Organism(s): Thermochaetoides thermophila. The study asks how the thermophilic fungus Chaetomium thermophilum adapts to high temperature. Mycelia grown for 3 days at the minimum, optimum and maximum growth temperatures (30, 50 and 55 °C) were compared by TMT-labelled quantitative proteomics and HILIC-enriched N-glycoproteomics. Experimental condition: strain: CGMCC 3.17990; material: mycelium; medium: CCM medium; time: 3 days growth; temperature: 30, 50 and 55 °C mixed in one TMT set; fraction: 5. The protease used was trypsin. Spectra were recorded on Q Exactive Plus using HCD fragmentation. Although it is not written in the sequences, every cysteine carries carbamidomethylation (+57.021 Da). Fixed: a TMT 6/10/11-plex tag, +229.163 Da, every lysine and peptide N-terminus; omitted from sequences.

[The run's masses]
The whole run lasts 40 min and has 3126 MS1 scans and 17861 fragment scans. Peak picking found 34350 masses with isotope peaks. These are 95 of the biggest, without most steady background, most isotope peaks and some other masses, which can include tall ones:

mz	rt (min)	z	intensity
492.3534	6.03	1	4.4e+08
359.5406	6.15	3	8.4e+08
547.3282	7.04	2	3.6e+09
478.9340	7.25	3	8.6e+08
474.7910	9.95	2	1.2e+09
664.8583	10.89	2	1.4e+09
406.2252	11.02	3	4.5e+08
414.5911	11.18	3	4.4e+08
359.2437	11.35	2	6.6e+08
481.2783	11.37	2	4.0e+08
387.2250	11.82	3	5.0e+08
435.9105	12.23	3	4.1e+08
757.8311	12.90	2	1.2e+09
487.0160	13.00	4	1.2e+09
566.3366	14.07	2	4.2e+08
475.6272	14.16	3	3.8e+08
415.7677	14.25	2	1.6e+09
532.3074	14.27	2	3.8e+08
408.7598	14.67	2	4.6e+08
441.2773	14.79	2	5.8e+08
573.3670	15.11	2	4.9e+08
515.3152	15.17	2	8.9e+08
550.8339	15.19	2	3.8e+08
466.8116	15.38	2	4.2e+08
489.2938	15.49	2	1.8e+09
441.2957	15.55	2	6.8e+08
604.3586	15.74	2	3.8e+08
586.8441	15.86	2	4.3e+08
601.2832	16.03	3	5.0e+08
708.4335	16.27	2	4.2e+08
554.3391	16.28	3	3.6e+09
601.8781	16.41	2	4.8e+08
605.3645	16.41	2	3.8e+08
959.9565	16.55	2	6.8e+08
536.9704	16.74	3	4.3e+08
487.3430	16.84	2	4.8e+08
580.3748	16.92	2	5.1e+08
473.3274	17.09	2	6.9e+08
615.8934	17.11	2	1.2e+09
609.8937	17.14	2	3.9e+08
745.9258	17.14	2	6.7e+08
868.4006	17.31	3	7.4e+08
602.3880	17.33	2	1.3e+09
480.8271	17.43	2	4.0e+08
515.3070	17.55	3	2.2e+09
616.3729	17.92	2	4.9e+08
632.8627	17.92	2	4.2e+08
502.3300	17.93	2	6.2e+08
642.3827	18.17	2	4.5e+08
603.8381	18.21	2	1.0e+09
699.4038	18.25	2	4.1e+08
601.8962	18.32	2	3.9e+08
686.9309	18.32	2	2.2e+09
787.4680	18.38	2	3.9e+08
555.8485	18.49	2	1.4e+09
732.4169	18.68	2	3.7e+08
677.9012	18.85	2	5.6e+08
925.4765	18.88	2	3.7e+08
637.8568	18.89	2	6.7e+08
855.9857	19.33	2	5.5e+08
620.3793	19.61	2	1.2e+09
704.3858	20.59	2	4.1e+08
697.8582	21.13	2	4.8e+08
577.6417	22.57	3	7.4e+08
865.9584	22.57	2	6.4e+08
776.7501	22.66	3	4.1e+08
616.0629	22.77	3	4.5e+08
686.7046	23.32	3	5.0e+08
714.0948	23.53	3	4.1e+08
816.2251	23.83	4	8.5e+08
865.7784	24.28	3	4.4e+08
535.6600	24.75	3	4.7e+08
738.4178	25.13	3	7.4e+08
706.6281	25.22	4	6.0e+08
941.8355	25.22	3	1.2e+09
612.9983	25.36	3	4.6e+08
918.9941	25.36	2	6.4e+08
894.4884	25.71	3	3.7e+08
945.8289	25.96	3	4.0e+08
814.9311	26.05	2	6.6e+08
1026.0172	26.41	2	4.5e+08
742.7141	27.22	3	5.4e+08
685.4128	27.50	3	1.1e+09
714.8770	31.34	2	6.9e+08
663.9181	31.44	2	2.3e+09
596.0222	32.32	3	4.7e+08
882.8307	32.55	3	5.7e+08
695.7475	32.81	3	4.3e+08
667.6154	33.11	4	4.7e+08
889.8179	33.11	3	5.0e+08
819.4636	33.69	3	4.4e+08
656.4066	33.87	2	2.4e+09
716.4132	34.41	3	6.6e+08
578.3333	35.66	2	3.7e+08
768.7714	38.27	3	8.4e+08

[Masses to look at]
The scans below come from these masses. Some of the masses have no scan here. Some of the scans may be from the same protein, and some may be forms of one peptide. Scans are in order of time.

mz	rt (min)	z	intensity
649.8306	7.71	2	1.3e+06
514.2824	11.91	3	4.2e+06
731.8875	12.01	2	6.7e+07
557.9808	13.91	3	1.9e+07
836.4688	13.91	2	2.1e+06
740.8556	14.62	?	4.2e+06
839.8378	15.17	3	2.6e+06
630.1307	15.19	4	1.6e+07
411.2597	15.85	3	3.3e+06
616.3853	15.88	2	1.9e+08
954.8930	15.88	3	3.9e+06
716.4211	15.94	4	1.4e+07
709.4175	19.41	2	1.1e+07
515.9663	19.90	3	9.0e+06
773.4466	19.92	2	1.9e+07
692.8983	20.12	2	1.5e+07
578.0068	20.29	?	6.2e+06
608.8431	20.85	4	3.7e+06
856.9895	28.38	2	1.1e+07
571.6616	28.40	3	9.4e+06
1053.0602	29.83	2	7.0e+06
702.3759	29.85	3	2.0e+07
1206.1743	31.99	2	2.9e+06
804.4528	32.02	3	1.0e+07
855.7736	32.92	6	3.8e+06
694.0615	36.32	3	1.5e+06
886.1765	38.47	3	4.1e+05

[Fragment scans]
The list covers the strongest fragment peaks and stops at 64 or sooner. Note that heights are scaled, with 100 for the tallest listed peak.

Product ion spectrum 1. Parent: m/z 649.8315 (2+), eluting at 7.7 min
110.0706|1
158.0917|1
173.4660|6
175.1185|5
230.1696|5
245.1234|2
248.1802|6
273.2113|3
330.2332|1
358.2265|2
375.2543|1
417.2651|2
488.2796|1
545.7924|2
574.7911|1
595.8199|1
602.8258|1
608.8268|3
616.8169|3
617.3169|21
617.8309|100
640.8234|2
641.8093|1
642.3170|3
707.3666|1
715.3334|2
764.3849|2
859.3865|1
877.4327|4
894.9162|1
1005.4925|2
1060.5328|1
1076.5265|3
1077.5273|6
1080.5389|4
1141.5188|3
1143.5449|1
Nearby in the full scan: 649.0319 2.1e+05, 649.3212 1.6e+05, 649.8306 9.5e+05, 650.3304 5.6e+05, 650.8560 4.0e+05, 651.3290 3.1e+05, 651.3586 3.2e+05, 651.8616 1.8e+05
Proposed peptide: QSM[+15.9949]SLSSASR
Confidence: 90%
Runners-up: none in contention
From: Uncharacterized protein (CTHT_0043130, G0SAQ6, Chaetomium thermophilum)
Assignments: 617.8309 (parent-CH4SO^2+), 175.1185 (y1), 230.1696 (whole tag), 877.4327 (y9-CH4SO), 358.2265 (b1), 417.2651 (a2), 245.1234 (y2-NH3), 640.8234 (parent-H2O^2+), 330.2332 (a1), 158.0917 (y1-NH3), 707.3666 (y7)

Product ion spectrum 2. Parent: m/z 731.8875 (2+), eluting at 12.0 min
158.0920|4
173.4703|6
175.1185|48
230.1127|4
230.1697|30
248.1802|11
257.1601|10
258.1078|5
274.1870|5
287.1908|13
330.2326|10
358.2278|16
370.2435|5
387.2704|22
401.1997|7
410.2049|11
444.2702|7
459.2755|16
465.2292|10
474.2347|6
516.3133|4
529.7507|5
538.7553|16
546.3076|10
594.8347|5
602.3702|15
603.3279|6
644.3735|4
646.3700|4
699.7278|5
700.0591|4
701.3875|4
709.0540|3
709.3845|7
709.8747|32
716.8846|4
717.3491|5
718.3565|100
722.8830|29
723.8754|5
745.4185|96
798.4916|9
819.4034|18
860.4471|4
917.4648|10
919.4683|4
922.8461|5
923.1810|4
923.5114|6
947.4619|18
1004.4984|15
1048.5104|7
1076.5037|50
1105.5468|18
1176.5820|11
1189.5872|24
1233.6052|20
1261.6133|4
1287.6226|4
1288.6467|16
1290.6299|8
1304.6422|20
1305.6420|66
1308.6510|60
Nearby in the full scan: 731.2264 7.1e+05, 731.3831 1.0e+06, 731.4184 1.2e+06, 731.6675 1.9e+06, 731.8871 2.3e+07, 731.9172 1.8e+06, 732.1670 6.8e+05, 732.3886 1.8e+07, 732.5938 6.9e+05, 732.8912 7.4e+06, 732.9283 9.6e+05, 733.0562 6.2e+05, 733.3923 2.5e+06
Proposed peptide: GATSGDTQELVR
Confidence: 99%
Runners-up: none in contention
From: Histidine biosynthesis trifunctional protein (CTHT_0060690, G0SF38, Chaetomium thermophilum)
Assignments: 718.3565 (b6), 745.4185 (y6), 1076.5037 (b9), 175.1185 (y1), 230.1697 (whole tag), 722.8830 (parent-H2O^2+), 1189.5872 (b10), 387.2704 (y3), 947.4619 (b8), 1105.5468 (y10), 819.4034 (b7), 1288.6467 (b11), 358.2278 (b2), 459.2755 (b3), 1004.4984 (y9), 287.1908 (b1), 1176.5820 (y11), 917.4648 (y8), 330.2326 (a2), 257.1601 (y2-NH3), 546.3076 (b4), 1048.5104 (a9), 603.3279 (b5), 274.1870 (y2), 370.2435 (y3-NH3), 258.1078 (int. QE), 158.0920 (y1-NH3), 230.1127 (int. TQ), 644.3735 (y5), 516.3133 (y4), 919.4683 (a8), 860.4471 (y7)

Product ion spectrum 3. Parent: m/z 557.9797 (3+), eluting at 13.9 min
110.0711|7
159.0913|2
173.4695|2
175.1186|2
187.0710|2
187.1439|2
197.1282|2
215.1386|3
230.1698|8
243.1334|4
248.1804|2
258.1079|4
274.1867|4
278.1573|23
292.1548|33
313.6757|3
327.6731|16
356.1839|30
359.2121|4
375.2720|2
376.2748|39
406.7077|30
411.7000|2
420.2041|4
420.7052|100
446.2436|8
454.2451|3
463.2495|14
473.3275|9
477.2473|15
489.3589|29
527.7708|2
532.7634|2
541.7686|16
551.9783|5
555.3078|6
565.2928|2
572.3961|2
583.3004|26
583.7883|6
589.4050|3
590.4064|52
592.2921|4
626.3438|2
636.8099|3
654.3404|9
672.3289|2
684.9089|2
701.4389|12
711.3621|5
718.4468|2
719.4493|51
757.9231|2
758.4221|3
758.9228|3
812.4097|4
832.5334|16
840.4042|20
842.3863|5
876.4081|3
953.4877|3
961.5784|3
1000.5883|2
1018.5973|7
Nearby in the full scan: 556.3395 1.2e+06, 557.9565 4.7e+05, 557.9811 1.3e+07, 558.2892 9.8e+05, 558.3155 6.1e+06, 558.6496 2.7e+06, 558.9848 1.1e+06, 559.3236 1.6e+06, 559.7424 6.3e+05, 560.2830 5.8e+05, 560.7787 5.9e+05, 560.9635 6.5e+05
Proposed peptide: ESHAGEIETLK
Confidence: 99%
Runners-up: none in contention
From: Uncharacterized protein (CTHT_0043130, G0SAQ6, Chaetomium thermophilum)
Assignments: 420.7052 (b6^2+), 590.4064 (y3), 719.4493 (y4), 376.2748 (y1), 292.1548 (b3^2+), 356.1839 (b5^2+), 489.3589 (y2), 583.3004 (b3), 840.4042 (b6), 327.6731 (b4^2+), 541.7686 (b8^2+), 832.5334 (y5), 477.2473 (b7^2+), 701.4389 (y4-H2O), 654.3404 (b4), 230.1698 (whole tag), 446.2436 (b2), 1018.5973 (y7), 110.0711 (immonium H), 555.3078 (a3), 551.9783 (parent-H2O^3+), 711.3621 (b5), 812.4097 (a6), 592.2921 (b9^2+), 258.1079 (int. AGE), 243.1334 (int. EI), 359.2121 (b1), 215.1386 (int. TL), 961.5784 (y6), 953.4877 (b7), 187.0710 (int. GE), 572.3961 (y3-H2O), 187.1439 (int. TL-CO), 565.2928 (b3-H2O), 532.7634 (b8-H2O^2+), 626.3438 (a4), 1000.5883 (y7-H2O), 411.7000 (b6-H2O^2+), 197.1282 (int. TL-H2O)

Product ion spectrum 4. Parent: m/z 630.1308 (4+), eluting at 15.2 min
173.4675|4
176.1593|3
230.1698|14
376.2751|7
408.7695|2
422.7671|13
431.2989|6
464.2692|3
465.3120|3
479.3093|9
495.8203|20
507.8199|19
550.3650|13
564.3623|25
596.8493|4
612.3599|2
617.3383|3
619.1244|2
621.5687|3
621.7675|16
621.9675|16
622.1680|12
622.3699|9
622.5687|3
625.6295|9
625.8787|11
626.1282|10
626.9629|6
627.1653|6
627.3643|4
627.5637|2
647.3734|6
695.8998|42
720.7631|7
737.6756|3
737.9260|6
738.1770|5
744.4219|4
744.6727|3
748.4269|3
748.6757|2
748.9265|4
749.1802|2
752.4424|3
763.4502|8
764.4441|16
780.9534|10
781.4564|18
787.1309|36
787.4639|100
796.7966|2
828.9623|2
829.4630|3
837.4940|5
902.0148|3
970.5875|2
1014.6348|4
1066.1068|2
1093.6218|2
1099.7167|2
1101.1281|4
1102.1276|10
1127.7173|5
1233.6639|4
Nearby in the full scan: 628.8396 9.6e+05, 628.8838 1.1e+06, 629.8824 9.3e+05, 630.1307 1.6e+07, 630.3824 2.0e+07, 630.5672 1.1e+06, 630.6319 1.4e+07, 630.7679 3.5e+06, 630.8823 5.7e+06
Proposed peptide: QKELGLPTSDEQKK
Confidence: 99%
Runners-up: none in contention
From: Nuclear movement protein nudC (CTHT_0060780, G0SF47, Chaetomium thermophilum)
Assignments: 695.8998 (y8^2+), 564.3623 (b6^2+), 495.8203 (y4^2+), 507.8199 (b5^2+), 781.4564 (y10^2+ isotope), 764.4441 (b10^2+), 230.1698 (whole tag), 422.7671 (b3^2+), 625.8787 (parent-NH3^4+), 780.9534 (y10^2+), 626.1282 (parent-NH3^4+ isotope), 479.3093 (b4^2+), 625.6295 (parent-H2O^4+), 376.2751 (y1), 720.7631 (y13^3+), 431.2989 (y3^2+), 647.3734 (y7^2+), 1127.7173 (b6), 837.4940 (y11^2+), 596.8493 (y6^2+), 1014.6348 (b5), 829.4630 (b11^2+ isotope), 464.2692 (y8^3+), 752.4424 (y9^2+), 902.0148 (y12^2+), 828.9623 (b11^2+), 1099.7167 (a6)

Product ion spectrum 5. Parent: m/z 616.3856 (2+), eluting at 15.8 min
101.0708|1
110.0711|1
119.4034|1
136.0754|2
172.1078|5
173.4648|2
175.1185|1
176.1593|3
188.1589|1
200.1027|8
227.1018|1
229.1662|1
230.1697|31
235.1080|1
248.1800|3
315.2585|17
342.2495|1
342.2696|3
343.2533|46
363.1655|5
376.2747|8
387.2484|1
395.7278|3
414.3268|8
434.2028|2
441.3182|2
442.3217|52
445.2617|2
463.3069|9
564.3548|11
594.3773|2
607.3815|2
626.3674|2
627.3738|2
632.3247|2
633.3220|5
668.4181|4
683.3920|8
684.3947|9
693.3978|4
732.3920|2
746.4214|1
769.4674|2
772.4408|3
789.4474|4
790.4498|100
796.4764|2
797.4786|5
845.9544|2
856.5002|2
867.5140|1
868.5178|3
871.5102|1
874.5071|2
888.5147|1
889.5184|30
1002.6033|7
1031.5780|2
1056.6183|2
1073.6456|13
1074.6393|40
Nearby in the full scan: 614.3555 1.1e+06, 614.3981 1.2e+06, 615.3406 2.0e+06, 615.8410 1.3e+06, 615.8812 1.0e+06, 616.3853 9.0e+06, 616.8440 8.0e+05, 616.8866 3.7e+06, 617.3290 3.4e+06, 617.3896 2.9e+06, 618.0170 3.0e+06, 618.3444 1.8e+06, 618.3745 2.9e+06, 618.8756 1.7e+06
Proposed peptide: IVPETSK
Confidence: 99%
Runners-up: none in contention
From: Nuclear movement protein nudC (CTHT_0060780, G0SF47, Chaetomium thermophilum)
Assignments: 790.4498 (y5), 442.3217 (b2), 343.2533 (b1), 230.1697 (whole tag), 889.5184 (y6), 315.2585 (a1), 564.3548 (y3), 463.3069 (y2), 376.2747 (y1), 414.3268 (a2), 693.3978 (y4), 668.4181 (b4), 395.7278 (y5^2+), 772.4408 (y5-H2O), 607.3815 (parent-H2O^2+), 856.5002 (b6), 769.4674 (b5), 445.2617 (y6^2+), 227.1018 (int. PE), 871.5102 (y6-H2O)

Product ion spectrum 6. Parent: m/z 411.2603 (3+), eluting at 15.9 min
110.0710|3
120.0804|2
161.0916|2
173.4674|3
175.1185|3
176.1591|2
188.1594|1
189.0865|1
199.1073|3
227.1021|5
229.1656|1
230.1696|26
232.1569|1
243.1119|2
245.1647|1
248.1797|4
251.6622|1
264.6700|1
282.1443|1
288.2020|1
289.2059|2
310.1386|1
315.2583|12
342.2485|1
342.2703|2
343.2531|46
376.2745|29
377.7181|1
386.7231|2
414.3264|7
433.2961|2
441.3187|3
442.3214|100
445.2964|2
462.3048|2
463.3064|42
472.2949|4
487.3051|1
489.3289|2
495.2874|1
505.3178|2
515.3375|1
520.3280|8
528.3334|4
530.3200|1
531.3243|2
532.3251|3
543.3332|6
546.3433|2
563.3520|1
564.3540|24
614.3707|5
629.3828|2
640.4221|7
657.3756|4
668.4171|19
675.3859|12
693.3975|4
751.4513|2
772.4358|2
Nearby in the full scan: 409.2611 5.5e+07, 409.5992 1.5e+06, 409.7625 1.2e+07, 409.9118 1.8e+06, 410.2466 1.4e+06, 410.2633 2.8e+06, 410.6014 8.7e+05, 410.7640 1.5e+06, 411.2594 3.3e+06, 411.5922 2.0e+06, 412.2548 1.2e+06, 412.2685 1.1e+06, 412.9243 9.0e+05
Same neutral mass as scan 5, at another charge and at about the same time. The peaks in common include scan 5's b1, b2, b4, y1, y2, y3 and y4.
Proposed peptide: IVPETSK
Confidence: 99%
Runners-up: none in contention
From: Nuclear movement protein nudC (CTHT_0060780, G0SF47, Chaetomium thermophilum)
Assignments: 442.3214 (b2), 343.2531 (b1), 463.3064 (y2), 376.2745 (y1), 230.1696 (whole tag), 564.3540 (y3), 668.4171 (b4), 315.2583 (a1), 675.3859 (y4-H2O), 640.4221 (a4), 414.3264 (a2), 227.1021 (int. PE), 693.3975 (y4), 199.1073 (int. PE-CO), 445.2964 (y2-H2O), 386.7231 (y5-H2O^2+), 546.3433 (y3-H2O), 161.0916 (int. TS-CO), 751.4513 (b5-H2O), 772.4358 (y5-H2O), 232.1569 (y2^2+), 189.0865 (int. TS)

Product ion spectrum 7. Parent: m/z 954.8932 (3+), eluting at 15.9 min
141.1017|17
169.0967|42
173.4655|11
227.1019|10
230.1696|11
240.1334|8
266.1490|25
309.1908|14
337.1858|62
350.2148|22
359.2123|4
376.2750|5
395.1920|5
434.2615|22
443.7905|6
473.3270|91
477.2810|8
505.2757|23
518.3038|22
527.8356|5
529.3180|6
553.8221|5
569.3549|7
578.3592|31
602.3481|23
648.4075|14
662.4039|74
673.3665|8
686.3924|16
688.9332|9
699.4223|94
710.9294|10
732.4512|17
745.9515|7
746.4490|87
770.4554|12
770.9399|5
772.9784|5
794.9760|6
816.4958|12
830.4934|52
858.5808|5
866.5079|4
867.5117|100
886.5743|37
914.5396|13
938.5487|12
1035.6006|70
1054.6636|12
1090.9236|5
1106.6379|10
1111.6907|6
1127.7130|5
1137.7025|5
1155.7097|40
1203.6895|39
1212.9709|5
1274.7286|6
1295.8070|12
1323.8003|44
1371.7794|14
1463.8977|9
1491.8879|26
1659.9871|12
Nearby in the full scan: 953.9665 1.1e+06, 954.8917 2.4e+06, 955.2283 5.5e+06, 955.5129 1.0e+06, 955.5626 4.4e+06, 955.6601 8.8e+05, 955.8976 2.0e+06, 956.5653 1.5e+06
Proposed peptide: EGIKPATPAPAPAPAPAPAPEPK
Confidence: 99%
Runners-up: none in contention
From: Histidine biosynthesis trifunctional protein (CTHT_0060690, G0SF38, Chaetomium thermophilum)
Assignments: 867.5117 (y6), 699.4223 (y4), 473.3270 (y2), 746.4490 (b11^2+), 662.4039 (b9^2+), 1035.6006 (y8), 337.1858 (int. PAPA), 830.4934 (b13^2+), 1323.8003 (b9), 169.0967 (int. PA), 1155.7097 (b7), 1203.6895 (y10), 886.5743 (b4), 578.3592 (b7^2+), 1491.8879 (b11), 266.1490 (int. PAP), 505.2757 (int. PAPAPA), 602.3481 (y10^2+), 350.2148 (y4^2+), 518.3038 (y8^2+), 434.2615 (y6^2+), 141.1017 (int. PA-CO), 686.3924 (y12^2+), 1371.7794 (y12), 914.5396 (b15^2+), 1295.8070 (a9), 1054.6636 (b6), 938.5487 (y7), 770.4554 (y5), 1659.9871 (b13), 230.1696 (whole tag), 710.9294 (b10^2+), 1106.6379 (y9), 227.1019 (int. PE), 1463.8977 (a11), 240.1334 (int. APA), 569.3549 (b7-H2O^2+), 529.3180 (b3), 1274.7286 (y11), 443.7905 (b4^2+), 794.9760 (b12^2+), 553.8221 (y9^2+), 1137.7025 (b7-H2O), 527.8356 (b6^2+), 395.1920 (int. PAPE), 376.2750 (y1), 1127.7130 (a7), 858.5808 (a4), 359.2123 (b1)

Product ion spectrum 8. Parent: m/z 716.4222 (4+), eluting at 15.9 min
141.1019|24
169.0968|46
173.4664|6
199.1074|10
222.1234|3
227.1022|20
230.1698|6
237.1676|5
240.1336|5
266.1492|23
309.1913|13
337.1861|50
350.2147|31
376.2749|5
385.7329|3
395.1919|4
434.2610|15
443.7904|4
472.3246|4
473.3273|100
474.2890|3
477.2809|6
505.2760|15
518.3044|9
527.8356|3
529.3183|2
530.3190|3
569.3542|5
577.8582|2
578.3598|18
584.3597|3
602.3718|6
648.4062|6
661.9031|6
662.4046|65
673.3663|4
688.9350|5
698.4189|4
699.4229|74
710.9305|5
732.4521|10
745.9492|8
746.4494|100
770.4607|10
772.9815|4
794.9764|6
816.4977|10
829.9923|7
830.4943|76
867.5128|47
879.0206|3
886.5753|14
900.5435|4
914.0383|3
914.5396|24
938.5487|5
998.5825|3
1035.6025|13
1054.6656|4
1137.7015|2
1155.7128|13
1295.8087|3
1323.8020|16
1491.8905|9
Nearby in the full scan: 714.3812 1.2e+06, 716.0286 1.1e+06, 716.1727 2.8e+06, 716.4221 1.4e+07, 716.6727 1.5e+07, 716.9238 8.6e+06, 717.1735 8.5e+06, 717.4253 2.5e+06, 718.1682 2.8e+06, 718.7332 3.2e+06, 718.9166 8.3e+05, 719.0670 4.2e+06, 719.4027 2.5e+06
Same neutral mass as scan 7, at another charge and at about the same time. Shared peaks include scan 7's y4, y4^2+, y5, y6, y6^2+, y7, y8 and y8^2+.
Proposed peptide: EGIKPATPAPAPAPAPAPAPEPK
Confidence: 99%
Runners-up: none in contention
From: Histidine biosynthesis trifunctional protein (CTHT_0060690, G0SF38, Chaetomium thermophilum)
Assignments: 473.3273 (y2), 746.4494 (b11^2+), 830.4943 (b13^2+), 699.4229 (y4), 662.4046 (b9^2+), 337.1861 (int. PAPA), 867.5128 (y6), 169.0968 (int. PA), 350.2147 (y4^2+), 914.5396 (b15^2+), 141.1019 (int. PA-CO), 266.1492 (int. PAP), 227.1022 (int. PE), 578.3598 (b7^2+), 1323.8020 (b9), 505.2760 (int. PAPAPA), 434.2610 (y6^2+), 886.5753 (b4), 1155.7128 (b7), 1035.6025 (y8), 199.1074 (int. TP), 770.4607 (y5), 518.3044 (y8^2+), 1491.8905 (b11), 602.3718 (y3), 230.1698 (whole tag), 794.9764 (b12^2+), 237.1676 (y2^2+), 710.9305 (b10^2+), 569.3542 (b7-H2O^2+), 240.1336 (int. APA), 376.2749 (y1), 938.5487 (y7), 1054.6656 (b6), 443.7904 (b4^2+), 395.1919 (int. PAPE), 385.7329 (y5^2+), 1295.8087 (a9), 998.5825 (b17^2+), 527.8356 (b6^2+), 584.3597 (y3-H2O), 879.0206 (b14^2+), 1137.7015 (b7-H2O), 529.3183 (b3)

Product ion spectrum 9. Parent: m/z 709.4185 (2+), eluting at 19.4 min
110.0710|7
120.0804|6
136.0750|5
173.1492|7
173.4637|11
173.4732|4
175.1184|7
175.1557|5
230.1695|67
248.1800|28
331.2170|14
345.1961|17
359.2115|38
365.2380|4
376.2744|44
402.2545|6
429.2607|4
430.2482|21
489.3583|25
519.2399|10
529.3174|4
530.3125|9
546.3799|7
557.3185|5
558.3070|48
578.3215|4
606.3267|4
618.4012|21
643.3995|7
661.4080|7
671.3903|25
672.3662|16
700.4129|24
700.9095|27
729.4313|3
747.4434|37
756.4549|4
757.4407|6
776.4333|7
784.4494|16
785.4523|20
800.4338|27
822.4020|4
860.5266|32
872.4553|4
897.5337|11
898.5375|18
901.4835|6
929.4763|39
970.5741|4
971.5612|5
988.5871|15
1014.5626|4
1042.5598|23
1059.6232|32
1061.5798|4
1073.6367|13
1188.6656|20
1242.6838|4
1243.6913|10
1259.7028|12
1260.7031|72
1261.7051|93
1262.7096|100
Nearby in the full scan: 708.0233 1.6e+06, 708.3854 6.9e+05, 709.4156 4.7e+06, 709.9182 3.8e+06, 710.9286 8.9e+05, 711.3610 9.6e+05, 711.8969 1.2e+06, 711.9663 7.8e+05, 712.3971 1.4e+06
Proposed peptide: EAQIEELK
Confidence: 99%
Runners-up: none in contention
From: Uncharacterized protein (CTHT_0043130, G0SAQ6, Chaetomium thermophilum)
Assignments: 230.1695 (whole tag), 558.3070 (b3), 376.2744 (y1), 929.4763 (b6), 359.2115 (b1), 747.4434 (y4), 1059.6232 (y7), 860.5266 (y5), 800.4338 (b5), 700.9095 (parent-NH3^2+), 671.3903 (b4), 489.3583 (y2), 700.4129 (parent-H2O^2+), 1042.5598 (b7), 430.2482 (b2), 618.4012 (y3), 988.5871 (y6), 331.2170 (a1), 530.3125 (y7^2+), 643.3995 (a4), 402.2545 (a2), 901.4835 (a6), 971.5612 (y6-NH3), 1014.5626 (a7), 970.5741 (y6-H2O), 729.4313 (y4-H2O)

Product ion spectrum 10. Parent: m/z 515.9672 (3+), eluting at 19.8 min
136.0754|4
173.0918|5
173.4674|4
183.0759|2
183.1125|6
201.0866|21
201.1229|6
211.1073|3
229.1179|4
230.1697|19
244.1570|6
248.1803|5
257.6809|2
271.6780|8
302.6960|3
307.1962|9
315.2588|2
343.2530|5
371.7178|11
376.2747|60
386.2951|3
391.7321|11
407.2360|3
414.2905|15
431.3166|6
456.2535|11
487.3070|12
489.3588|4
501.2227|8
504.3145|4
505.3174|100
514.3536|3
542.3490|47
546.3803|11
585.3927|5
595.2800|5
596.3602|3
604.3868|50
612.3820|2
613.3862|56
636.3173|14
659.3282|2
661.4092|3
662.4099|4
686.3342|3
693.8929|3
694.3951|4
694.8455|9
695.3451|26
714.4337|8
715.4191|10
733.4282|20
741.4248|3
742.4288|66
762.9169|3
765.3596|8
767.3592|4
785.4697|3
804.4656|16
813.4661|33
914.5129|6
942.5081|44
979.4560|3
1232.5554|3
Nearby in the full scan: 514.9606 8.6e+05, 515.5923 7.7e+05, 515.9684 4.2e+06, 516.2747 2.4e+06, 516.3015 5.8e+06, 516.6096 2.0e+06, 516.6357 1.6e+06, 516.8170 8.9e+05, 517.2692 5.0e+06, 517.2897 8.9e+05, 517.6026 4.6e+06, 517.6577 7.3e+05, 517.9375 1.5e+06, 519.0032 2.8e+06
Proposed peptide: LAQAEAEVEK
Confidence: 99%
Runners-up: none in contention
From: Uncharacterized protein (CTHT_0043130, G0SAQ6, Chaetomium thermophilum)
Assignments: 505.3174 (y2), 742.4288 (b5), 376.2747 (y1), 613.3862 (b4), 604.3868 (y3), 542.3490 (b3), 942.5081 (b7), 813.4661 (b6), 201.0866 (int. AE), 733.4282 (y4), 230.1697 (whole tag), 804.4656 (y5), 414.2905 (b2), 487.3070 (y2-H2O), 715.4191 (y4-H2O), 714.4337 (a5), 244.1570 (y2-H2O^2+), 914.5129 (a7), 201.1229 (int. EV-CO), 173.0918 (int. AE-CO), 343.2530 (b1), 585.3927 (a4), 229.1179 (int. EV), 302.6960 (y3^2+), 514.3536 (a3), 596.3602 (b4-NH3), 386.2951 (a2), 785.4697 (a6), 211.1073 (int. EV-H2O), 315.2588 (a1), 183.0759 (int. AE-H2O)

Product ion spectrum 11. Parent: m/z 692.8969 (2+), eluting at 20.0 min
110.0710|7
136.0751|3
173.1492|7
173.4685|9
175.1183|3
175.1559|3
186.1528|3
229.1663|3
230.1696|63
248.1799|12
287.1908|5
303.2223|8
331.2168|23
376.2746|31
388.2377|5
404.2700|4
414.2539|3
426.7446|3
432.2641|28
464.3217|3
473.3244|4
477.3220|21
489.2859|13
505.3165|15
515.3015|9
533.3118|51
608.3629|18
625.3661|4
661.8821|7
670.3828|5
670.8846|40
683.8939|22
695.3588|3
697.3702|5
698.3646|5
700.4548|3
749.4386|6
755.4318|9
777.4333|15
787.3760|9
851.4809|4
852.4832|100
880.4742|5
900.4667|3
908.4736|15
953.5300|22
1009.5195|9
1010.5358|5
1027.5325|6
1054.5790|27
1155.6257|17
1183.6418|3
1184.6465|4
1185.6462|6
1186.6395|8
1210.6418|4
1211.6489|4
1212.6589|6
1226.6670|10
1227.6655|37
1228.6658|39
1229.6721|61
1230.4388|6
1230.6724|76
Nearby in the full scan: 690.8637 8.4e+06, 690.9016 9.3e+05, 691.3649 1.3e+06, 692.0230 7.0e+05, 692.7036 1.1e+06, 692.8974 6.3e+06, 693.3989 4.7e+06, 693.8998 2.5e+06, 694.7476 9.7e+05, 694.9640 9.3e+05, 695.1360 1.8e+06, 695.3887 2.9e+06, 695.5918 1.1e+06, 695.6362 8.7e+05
Proposed peptide: TTTPFMTK
Confidence: 99%
Runners-up: none in contention
From: Uncharacterized protein (CTHT_0069410, G0SHB3, Chaetomium thermophilum)
Assignments: 852.4832 (y5), 230.1696 (whole tag), 533.3118 (b3), 376.2746 (y1), 432.2641 (b2), 1054.5790 (y7), 331.2168 (b1), 683.8939 (parent-H2O^2+), 953.5300 (y6), 477.3220 (y2), 608.3629 (y3), 777.4333 (b5), 908.4736 (b6), 505.3165 (a3), 515.3015 (b3-H2O), 755.4318 (y4), 1009.5195 (b7), 303.2223 (a1), 749.4386 (a5), 880.4742 (a6), 404.2700 (a2), 426.7446 (y5^2+), 414.2539 (b2-H2O)

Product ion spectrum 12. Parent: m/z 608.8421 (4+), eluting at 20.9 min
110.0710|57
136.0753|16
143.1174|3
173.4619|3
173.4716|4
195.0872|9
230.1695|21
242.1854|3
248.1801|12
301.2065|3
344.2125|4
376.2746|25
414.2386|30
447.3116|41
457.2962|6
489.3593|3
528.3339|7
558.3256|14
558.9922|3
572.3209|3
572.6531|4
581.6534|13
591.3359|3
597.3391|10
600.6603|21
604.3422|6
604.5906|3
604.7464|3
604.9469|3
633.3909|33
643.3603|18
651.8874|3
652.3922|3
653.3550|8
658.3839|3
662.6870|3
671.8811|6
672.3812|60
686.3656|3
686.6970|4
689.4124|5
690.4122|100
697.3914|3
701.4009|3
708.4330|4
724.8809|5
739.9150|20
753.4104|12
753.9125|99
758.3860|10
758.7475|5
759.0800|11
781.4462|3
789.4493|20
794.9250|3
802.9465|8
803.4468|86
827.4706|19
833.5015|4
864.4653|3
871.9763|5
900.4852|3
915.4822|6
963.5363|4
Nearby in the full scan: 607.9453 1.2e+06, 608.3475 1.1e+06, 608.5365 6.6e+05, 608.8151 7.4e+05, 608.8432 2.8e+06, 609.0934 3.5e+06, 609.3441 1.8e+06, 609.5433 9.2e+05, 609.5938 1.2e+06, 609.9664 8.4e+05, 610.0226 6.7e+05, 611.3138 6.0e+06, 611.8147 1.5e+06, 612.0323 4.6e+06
Proposed peptide: NLAN[+0.9840]DKVEYVHGWAK
Confidence: 99%
Runners-up: none in contention
From: Glutathione reductase (CTHT_0001910, G0RZ70, Chaetomium thermophilum)
Assignments: 690.4122 (y4), 753.9125 (b9^2+), 803.4468 (b10^2+), 672.3812 (b8^2+), 110.0710 (immonium H), 447.3116 (y2), 633.3909 (y3), 414.2386 (y5^2+), 376.2746 (y1), 230.1695 (whole tag), 600.6603 (b12^3+), 827.4706 (y5), 643.3603 (b4), 136.0753 (immonium Y), 558.3256 (b6^2+), 581.6534 (b11^3+), 758.3860 (b5), 597.3391 (y11^3+), 195.0872 (int. HG), 528.3339 (b3), 457.2962 (b2), 604.3422 (parent-H2O^4+), 871.9763 (b11^2+), 686.6970 (b14^3+ isotope), 344.2125 (b1), 604.5906 (parent-NH3^4+), 558.9922 (y10^3+), 900.4852 (b12^2+), 662.6870 (b13^3+), 686.3656 (b14^3+), 701.4009 (int. DKVE)

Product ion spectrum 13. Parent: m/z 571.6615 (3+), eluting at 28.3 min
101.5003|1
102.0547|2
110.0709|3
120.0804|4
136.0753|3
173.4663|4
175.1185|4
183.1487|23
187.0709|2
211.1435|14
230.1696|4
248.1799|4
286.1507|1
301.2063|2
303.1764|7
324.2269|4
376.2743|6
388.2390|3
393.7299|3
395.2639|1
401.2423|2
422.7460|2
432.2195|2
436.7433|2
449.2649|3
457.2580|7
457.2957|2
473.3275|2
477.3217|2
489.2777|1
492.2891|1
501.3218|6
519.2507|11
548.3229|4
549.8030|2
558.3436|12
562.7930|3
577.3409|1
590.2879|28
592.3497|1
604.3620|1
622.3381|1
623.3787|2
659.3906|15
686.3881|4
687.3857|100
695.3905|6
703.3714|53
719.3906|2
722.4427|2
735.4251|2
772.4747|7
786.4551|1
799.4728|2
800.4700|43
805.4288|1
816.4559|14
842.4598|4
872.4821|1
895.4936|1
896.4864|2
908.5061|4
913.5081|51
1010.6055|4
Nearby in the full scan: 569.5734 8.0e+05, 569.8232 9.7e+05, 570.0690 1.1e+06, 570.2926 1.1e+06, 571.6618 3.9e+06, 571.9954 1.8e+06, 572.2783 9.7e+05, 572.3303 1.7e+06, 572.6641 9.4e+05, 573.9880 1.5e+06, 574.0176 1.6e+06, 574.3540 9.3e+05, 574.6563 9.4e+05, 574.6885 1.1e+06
Proposed peptide: ASLGEIPILASEQR
Confidence: 99%
Runners-up: none in contention
From: Coatomer subunit beta (CTHT_0034860, G0S6G7, Chaetomium thermophilum)
Assignments: 687.3857 (b5), 703.3714 (y6), 913.5081 (y8), 800.4700 (b6), 590.2879 (y5), 183.1487 (int. IP-CO), 659.3906 (a5), 816.4559 (y7), 211.1435 (int. IP), 558.3436 (b4), 519.2507 (y4), 303.1764 (y2), 457.2580 (y8^2+), 772.4747 (a6), 501.3218 (b3), 230.1696 (whole tag), 1010.6055 (b8), 175.1185 (y1), 324.2269 (int. IPI), 388.2390 (b2), 896.4864 (y8-NH3), 187.0709 (int. GE), 301.2063 (b1), 102.0547 (immonium E), 473.3275 (a3), 432.2195 (y3), 395.2639 (int. PILA), 286.1507 (y2-NH3), 895.4936 (y8-H2O)

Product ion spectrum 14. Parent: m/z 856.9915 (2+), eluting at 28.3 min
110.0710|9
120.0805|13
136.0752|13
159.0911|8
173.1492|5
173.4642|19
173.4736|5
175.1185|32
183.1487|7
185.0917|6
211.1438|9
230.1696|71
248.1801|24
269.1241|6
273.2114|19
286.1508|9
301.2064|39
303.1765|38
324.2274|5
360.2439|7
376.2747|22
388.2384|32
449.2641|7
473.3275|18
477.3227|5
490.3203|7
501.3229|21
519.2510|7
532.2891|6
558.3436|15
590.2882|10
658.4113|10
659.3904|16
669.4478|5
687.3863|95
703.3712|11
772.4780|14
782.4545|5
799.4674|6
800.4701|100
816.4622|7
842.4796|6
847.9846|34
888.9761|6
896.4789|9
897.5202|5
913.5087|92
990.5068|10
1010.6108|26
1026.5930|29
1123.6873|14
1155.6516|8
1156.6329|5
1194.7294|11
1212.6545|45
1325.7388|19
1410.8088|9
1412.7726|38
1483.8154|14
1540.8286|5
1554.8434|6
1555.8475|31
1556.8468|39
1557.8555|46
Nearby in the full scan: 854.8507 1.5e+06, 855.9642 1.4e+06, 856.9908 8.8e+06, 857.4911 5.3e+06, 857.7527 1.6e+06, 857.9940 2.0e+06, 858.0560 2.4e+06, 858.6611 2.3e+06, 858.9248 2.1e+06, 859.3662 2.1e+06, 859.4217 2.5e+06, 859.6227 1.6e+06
The same neutral mass as scan 13, in a different charge state and at about the same time. Shared peaks include scan 13's b8, y1, y2, y4, y5, y6, y7 and y8.
Proposed peptide: ASLGEIPILASEQR
Confidence: 99%
Runners-up: none in contention
From: Coatomer subunit beta (CTHT_0034860, G0S6G7, Chaetomium thermophilum)
Assignments: 800.4701 (b6), 687.3863 (b5), 913.5087 (y8), 230.1696 (whole tag), 1212.6545 (y11), 301.2064 (b1), 1412.7726 (y13), 303.1765 (y2), 847.9846 (parent-H2O^2+), 175.1185 (y1), 388.2384 (b2), 1026.5930 (y9), 1010.6108 (b8), 501.3229 (b3), 273.2114 (a1), 1325.7388 (y12), 473.3275 (a3), 659.3904 (a5), 558.3436 (b4), 1123.6873 (b9), 772.4780 (a6), 703.3712 (y6), 1194.7294 (b10), 590.2882 (y5), 286.1508 (y2-NH3), 1410.8088 (b12), 896.4789 (y8-NH3), 211.1438 (int. IP), 519.2510 (y4), 816.4622 (y7), 360.2439 (a2), 183.1487 (int. IP-CO), 324.2274 (int. IPI), 782.4545 (b6-H2O), 897.5202 (b7)

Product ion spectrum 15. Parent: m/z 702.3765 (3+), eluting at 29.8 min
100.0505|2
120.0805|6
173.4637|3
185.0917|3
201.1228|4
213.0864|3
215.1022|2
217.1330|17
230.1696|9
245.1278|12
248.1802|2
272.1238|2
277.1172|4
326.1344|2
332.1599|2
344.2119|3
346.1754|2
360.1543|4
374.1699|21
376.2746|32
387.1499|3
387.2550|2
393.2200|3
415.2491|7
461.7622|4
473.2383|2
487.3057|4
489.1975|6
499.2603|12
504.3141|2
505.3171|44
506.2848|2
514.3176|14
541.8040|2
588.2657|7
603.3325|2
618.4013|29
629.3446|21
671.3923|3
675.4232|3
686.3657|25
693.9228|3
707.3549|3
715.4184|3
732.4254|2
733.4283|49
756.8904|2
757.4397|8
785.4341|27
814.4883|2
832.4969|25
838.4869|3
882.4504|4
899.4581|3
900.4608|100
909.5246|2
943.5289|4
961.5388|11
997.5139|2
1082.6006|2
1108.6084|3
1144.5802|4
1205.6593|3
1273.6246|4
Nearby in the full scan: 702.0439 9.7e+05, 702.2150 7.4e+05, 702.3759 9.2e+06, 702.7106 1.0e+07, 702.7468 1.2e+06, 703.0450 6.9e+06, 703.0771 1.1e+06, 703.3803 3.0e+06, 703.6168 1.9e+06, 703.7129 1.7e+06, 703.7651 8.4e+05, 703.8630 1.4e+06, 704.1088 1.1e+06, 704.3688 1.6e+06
Proposed peptide: NAVDGVDPFEVDLEK
Confidence: 99%
Runners-up: none in contention
From: Coatomer subunit beta (CTHT_0034860, G0S6G7, Chaetomium thermophilum)
Assignments: 900.4608 (b7), 733.4283 (y4), 505.3171 (y2), 376.2746 (y1), 618.4013 (y3), 785.4341 (b6), 686.3657 (b5), 832.4969 (y5), 374.1699 (int. PFE), 629.3446 (b4), 217.1330 (int. PF-CO), 514.3176 (b3), 245.1278 (int. PF), 961.5388 (y6), 230.1696 (whole tag), 757.4397 (a6), 588.2657 (int. PFEVD), 415.2491 (b2), 120.0805 (immonium F), 489.1975 (int. DPFE), 1273.6246 (b10), 882.4504 (b7-H2O), 360.1543 (int. DPF), 487.3057 (y2-H2O), 1144.5802 (b9), 943.5289 (y6-H2O), 277.1172 (int. FE), 185.0917 (int. DP-CO), 1108.6084 (y7), 387.1499 (int. DGVD), 344.2119 (b1), 213.0864 (int. DP), 1205.6593 (y8), 715.4184 (y4-H2O), 473.2383 (int. PFEV), 215.1022 (int. VD), 272.1238 (int. VDG), 997.5139 (b8), 603.3325 (y8^2+), 814.4883 (y5-H2O), 387.2550 (a2)

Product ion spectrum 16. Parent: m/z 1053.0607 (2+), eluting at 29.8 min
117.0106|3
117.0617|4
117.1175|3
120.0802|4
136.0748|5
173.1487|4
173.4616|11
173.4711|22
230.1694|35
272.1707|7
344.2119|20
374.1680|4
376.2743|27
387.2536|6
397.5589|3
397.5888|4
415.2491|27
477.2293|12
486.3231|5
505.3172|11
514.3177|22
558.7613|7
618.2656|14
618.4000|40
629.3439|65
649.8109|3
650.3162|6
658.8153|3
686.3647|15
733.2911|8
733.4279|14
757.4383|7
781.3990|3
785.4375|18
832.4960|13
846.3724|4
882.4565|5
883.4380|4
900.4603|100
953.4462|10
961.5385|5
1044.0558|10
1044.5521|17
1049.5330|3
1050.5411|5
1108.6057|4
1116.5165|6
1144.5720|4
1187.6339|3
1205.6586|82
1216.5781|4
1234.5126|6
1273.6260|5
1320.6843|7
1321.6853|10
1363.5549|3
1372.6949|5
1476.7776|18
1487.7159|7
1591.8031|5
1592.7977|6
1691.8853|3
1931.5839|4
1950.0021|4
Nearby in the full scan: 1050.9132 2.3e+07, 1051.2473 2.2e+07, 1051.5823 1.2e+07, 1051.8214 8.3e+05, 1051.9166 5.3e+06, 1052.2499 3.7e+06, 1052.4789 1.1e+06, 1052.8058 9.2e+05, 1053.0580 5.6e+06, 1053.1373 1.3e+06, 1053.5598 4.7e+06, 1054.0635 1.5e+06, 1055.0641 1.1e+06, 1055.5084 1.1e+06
Same neutral mass as scan 15, at another charge and at about the same time. Shared peaks include that scan's y1, y2, y3, y4, y5, y6, y7 and y8.
Proposed peptide: NAVDGVDPFEVDLEK
Confidence: 99%
Runners-up: none in contention
From: Coatomer subunit beta (CTHT_0034860, G0S6G7, Chaetomium thermophilum)
Assignments: 900.4603 (b7), 1205.6586 (y8), 629.3439 (b4), 618.4000 (y3), 230.1694 (whole tag), 415.2491 (b2), 376.2743 (y1), 514.3177 (b3), 344.2119 (b1), 785.4375 (b6), 1476.7776 (y11), 1044.5521 (parent-NH3^2+), 686.3647 (b5), 733.4279 (y4), 832.4960 (y5), 505.3172 (y2), 1321.6853 (y9 isotope), 1044.0558 (parent-H2O^2+), 1320.6843 (y9), 1487.7159 (b12), 757.4383 (a6), 1592.7977 (y12 isotope), 387.2536 (a2), 1591.8031 (y12), 882.4565 (b7-H2O), 961.5385 (y6), 1273.6260 (b10), 486.3231 (a3), 1372.6949 (b11), 883.4380 (b7-NH3), 1144.5720 (b9), 1108.6057 (y7), 120.0802 (immonium F), 374.1680 (int. PFE)

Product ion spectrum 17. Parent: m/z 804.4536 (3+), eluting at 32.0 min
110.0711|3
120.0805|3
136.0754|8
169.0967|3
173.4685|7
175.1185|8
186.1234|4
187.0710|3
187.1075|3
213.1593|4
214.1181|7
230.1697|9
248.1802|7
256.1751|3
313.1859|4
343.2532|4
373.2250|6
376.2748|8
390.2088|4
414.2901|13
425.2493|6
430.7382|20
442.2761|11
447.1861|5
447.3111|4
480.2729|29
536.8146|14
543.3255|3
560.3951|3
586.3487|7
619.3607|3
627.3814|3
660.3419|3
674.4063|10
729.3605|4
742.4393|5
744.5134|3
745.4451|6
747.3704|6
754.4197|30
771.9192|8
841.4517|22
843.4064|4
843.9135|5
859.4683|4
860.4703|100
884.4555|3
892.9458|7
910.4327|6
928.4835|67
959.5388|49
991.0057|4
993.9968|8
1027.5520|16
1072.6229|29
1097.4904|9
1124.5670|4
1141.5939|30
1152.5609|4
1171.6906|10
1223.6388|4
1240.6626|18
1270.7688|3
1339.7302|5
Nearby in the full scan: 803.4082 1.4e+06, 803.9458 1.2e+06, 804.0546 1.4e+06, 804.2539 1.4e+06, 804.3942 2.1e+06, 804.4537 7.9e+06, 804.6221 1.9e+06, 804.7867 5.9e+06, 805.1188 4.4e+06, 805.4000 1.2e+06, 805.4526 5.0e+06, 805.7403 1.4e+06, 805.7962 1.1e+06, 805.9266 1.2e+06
Proposed peptide: LAPYADVLVVNVSSPNTPGLR
Confidence: 99%
Runners-up: none in contention
From: Putative dihydroorotate protein (CTHT_0037330, G0S7X5, Chaetomium thermophilum)
Assignments: 860.4703 (b6), 928.4835 (y9), 959.5388 (b7), 1141.5939 (y11), 754.4197 (y7), 1072.6229 (b8), 841.4517 (y8), 1240.6626 (y12), 1027.5520 (y10), 414.2901 (b2), 442.2761 (y4), 674.4063 (b4), 1171.6906 (b9), 230.1697 (whole tag), 136.0754 (immonium Y), 175.1185 (y1), 214.1181 (int. VN), 745.4451 (b5), 425.2493 (y4-NH3), 447.1861 (int. PYAD), 1339.7302 (y13), 1223.6388 (y12-NH3), 1124.5670 (y11-NH3), 343.2532 (b1), 313.1859 (int. VVN), 213.1593 (int. VL), 186.1234 (int. VN-CO), 169.0967 (int. AP), 187.0710 (int. AD), 187.1075 (int. VS), 1270.7688 (b10), 543.3255 (y5)

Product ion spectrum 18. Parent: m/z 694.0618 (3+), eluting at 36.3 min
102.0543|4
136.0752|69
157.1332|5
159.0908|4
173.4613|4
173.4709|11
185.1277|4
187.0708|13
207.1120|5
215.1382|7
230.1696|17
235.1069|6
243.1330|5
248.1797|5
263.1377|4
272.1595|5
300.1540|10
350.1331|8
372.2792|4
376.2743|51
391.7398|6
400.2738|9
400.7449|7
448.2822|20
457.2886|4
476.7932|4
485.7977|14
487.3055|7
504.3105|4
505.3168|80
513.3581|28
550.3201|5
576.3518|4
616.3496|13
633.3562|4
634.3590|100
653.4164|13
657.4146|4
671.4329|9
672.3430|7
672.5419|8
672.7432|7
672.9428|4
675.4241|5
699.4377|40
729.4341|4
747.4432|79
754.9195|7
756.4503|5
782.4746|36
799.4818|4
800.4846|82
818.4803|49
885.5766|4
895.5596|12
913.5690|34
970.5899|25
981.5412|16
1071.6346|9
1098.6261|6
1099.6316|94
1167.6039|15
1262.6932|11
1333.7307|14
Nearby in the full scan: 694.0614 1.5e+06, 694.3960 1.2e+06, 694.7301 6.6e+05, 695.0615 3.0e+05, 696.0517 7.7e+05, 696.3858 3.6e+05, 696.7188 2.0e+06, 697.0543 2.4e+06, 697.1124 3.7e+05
Proposed peptide: GILWTIGEYALEEK
Confidence: 99%
Runners-up: none in contention
From: Coatomer subunit beta (CTHT_0034860, G0S6G7, Chaetomium thermophilum)
Assignments: 634.3590 (y3), 1099.6316 (b8), 800.4846 (b5), 505.3168 (y2), 747.4432 (y4), 136.0752 (immonium Y), 376.2743 (y1), 818.4803 (y5), 699.4377 (b4), 782.4746 (b5-H2O), 913.5690 (b6), 513.3581 (b3), 970.5899 (b7), 230.1696 (whole tag), 981.5412 (y6), 1167.6039 (y8), 1333.7307 (b10), 187.0708 (int. GE), 616.3496 (y3-H2O), 895.5596 (b6-H2O), 1262.6932 (b9), 300.1540 (int. IGE), 1071.6346 (a8), 400.2738 (b2), 350.1331 (int. GEY), 487.3055 (y2-H2O), 215.1382 (int. TI), 235.1069 (int. YA), 157.1332 (int. AL-CO), 272.1595 (int. TIG), 243.1330 (int. LE), 207.1120 (int. YA-CO), 185.1277 (int. AL), 372.2792 (a2), 885.5766 (a6), 102.0543 (immonium E), 159.0908 (immonium W), 729.4341 (y4-H2O)

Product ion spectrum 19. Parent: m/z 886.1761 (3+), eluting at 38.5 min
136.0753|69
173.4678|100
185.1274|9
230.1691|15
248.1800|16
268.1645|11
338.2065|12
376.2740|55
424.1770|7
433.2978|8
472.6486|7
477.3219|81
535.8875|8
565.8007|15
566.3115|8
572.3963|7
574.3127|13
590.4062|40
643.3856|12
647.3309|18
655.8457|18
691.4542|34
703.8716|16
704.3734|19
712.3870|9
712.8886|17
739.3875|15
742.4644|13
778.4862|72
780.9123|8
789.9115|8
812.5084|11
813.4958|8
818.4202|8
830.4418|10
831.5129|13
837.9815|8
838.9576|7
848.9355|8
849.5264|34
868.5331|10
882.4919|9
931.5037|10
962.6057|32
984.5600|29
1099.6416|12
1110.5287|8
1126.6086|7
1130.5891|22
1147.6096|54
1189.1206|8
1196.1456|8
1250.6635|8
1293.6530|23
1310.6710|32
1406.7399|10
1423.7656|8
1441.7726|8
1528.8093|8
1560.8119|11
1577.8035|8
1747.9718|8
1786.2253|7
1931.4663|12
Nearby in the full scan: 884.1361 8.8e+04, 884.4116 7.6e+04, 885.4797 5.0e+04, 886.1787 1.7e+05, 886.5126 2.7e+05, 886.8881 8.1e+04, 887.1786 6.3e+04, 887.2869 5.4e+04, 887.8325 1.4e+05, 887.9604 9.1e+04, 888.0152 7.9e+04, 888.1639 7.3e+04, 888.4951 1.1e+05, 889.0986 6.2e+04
Proposed peptide: QLILDGDYYLATVLASTLTK
Confidence: 99%
Runners-up: none in contention
From: Coatomer subunit beta (CTHT_0034860, G0S6G7, Chaetomium thermophilum)
Assignments: 477.3219 (y2), 778.4862 (y5), 136.0753 (immonium Y), 376.2740 (y1), 1147.6096 (b8), 590.4062 (y3), 849.5264 (y6), 691.4542 (y4), 962.6057 (y7), 1310.6710 (b9), 984.5600 (b7), 1293.6530 (b9-NH3), 1130.5891 (b8-NH3), 230.1691 (whole tag), 831.5129 (y6-H2O), 812.5084 (b5), 1406.7399 (b10-NH3), 185.1274 (int. LA), 1423.7656 (b10), 572.3963 (y3-H2O)

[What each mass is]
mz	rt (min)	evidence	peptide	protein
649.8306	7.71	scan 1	QSM[+15.9949]SLSSASR	Uncharacterized protein (G0SAQ6)
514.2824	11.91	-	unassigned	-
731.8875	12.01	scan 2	GATSGDTQELVR	Histidine biosynthesis trifunctional protein (G0SF38)
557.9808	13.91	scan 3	ESHAGEIETLK	Uncharacterized protein (G0SAQ6)
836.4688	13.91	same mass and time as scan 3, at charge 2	ESHAGEIETLK	Uncharacterized protein (G0SAQ6)
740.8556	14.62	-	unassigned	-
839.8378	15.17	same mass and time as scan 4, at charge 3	QKELGLPTSDEQKK	Nuclear movement protein nudC (G0SF47)
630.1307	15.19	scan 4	QKELGLPTSDEQKK	Nuclear movement protein nudC (G0SF47)
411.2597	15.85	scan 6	IVPETSK	Nuclear movement protein nudC (G0SF47)
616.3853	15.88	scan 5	IVPETSK	Nuclear movement protein nudC (G0SF47)
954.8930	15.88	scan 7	EGIKPATPAPAPAPAPAPAPEPK	Histidine biosynthesis trifunctional protein (G0SF38)
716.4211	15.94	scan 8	EGIKPATPAPAPAPAPAPAPEPK	Histidine biosynthesis trifunctional protein (G0SF38)
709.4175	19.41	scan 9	EAQIEELK	Uncharacterized protein (G0SAQ6)
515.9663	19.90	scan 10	LAQAEAEVEK	Uncharacterized protein (G0SAQ6)
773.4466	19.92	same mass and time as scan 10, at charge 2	LAQAEAEVEK	Uncharacterized protein (G0SAQ6)
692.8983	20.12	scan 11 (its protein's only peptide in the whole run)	TTTPFMTK	Uncharacterized protein (G0SHB3) (rests on one peptide)
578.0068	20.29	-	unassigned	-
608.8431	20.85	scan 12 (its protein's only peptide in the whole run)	NLAN[+0.9840]DKVEYVHGWAK	Glutathione reductase (G0RZ70) (rests on one peptide)
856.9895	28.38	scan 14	ASLGEIPILASEQR	Coatomer subunit beta (G0S6G7)
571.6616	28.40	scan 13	ASLGEIPILASEQR	Coatomer subunit beta (G0S6G7)
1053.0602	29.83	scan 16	NAVDGVDPFEVDLEK	Coatomer subunit beta (G0S6G7)
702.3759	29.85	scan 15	NAVDGVDPFEVDLEK	Coatomer subunit beta (G0S6G7)
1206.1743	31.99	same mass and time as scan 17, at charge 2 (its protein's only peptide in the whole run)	LAPYADVLVVNVSSPNTPGLR	Putative dihydroorotate protein (G0S7X5) (rests on one peptide)
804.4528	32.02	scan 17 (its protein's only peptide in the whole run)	LAPYADVLVVNVSSPNTPGLR	Putative dihydroorotate protein (G0S7X5) (rests on one peptide)
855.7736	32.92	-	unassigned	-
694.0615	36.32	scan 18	GILWTIGEYALEEK	Coatomer subunit beta (G0S6G7)
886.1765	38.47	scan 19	QLILDGDYYLATVLASTLTK	Coatomer subunit beta (G0S6G7)

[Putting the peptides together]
- Scans 1, 3, 9 and 10: 4 peptides of Uncharacterized protein (CTHT_0043130, G0SAQ6, Chaetomium thermophilum). These scans cover residues 234-243, 449-458, 492-499 and 771-781 of its 1294 residues.
- Scans 2, 7 and 8: 2 peptides of Histidine biosynthesis trifunctional protein (CTHT_0060690, G0SF38, Chaetomium thermophilum). These scans cover residues 253-264 and 400-422 of its 869 residues.
- Scans 4, 5 and 6: 2 peptides of Nuclear movement protein nudC (CTHT_0060780, G0SF47, Chaetomium thermophilum). These scans cover residues 150-156 and 177-190 of its 212 residues.
- Scans 13, 14, 15, 16, 18 and 19: 4 peptides of Coatomer subunit beta (CTHT_0034860, G0S6G7, Chaetomium thermophilum). These scans cover residues 453-466, 477-490, 557-576 and 693-707 of its 959 residues.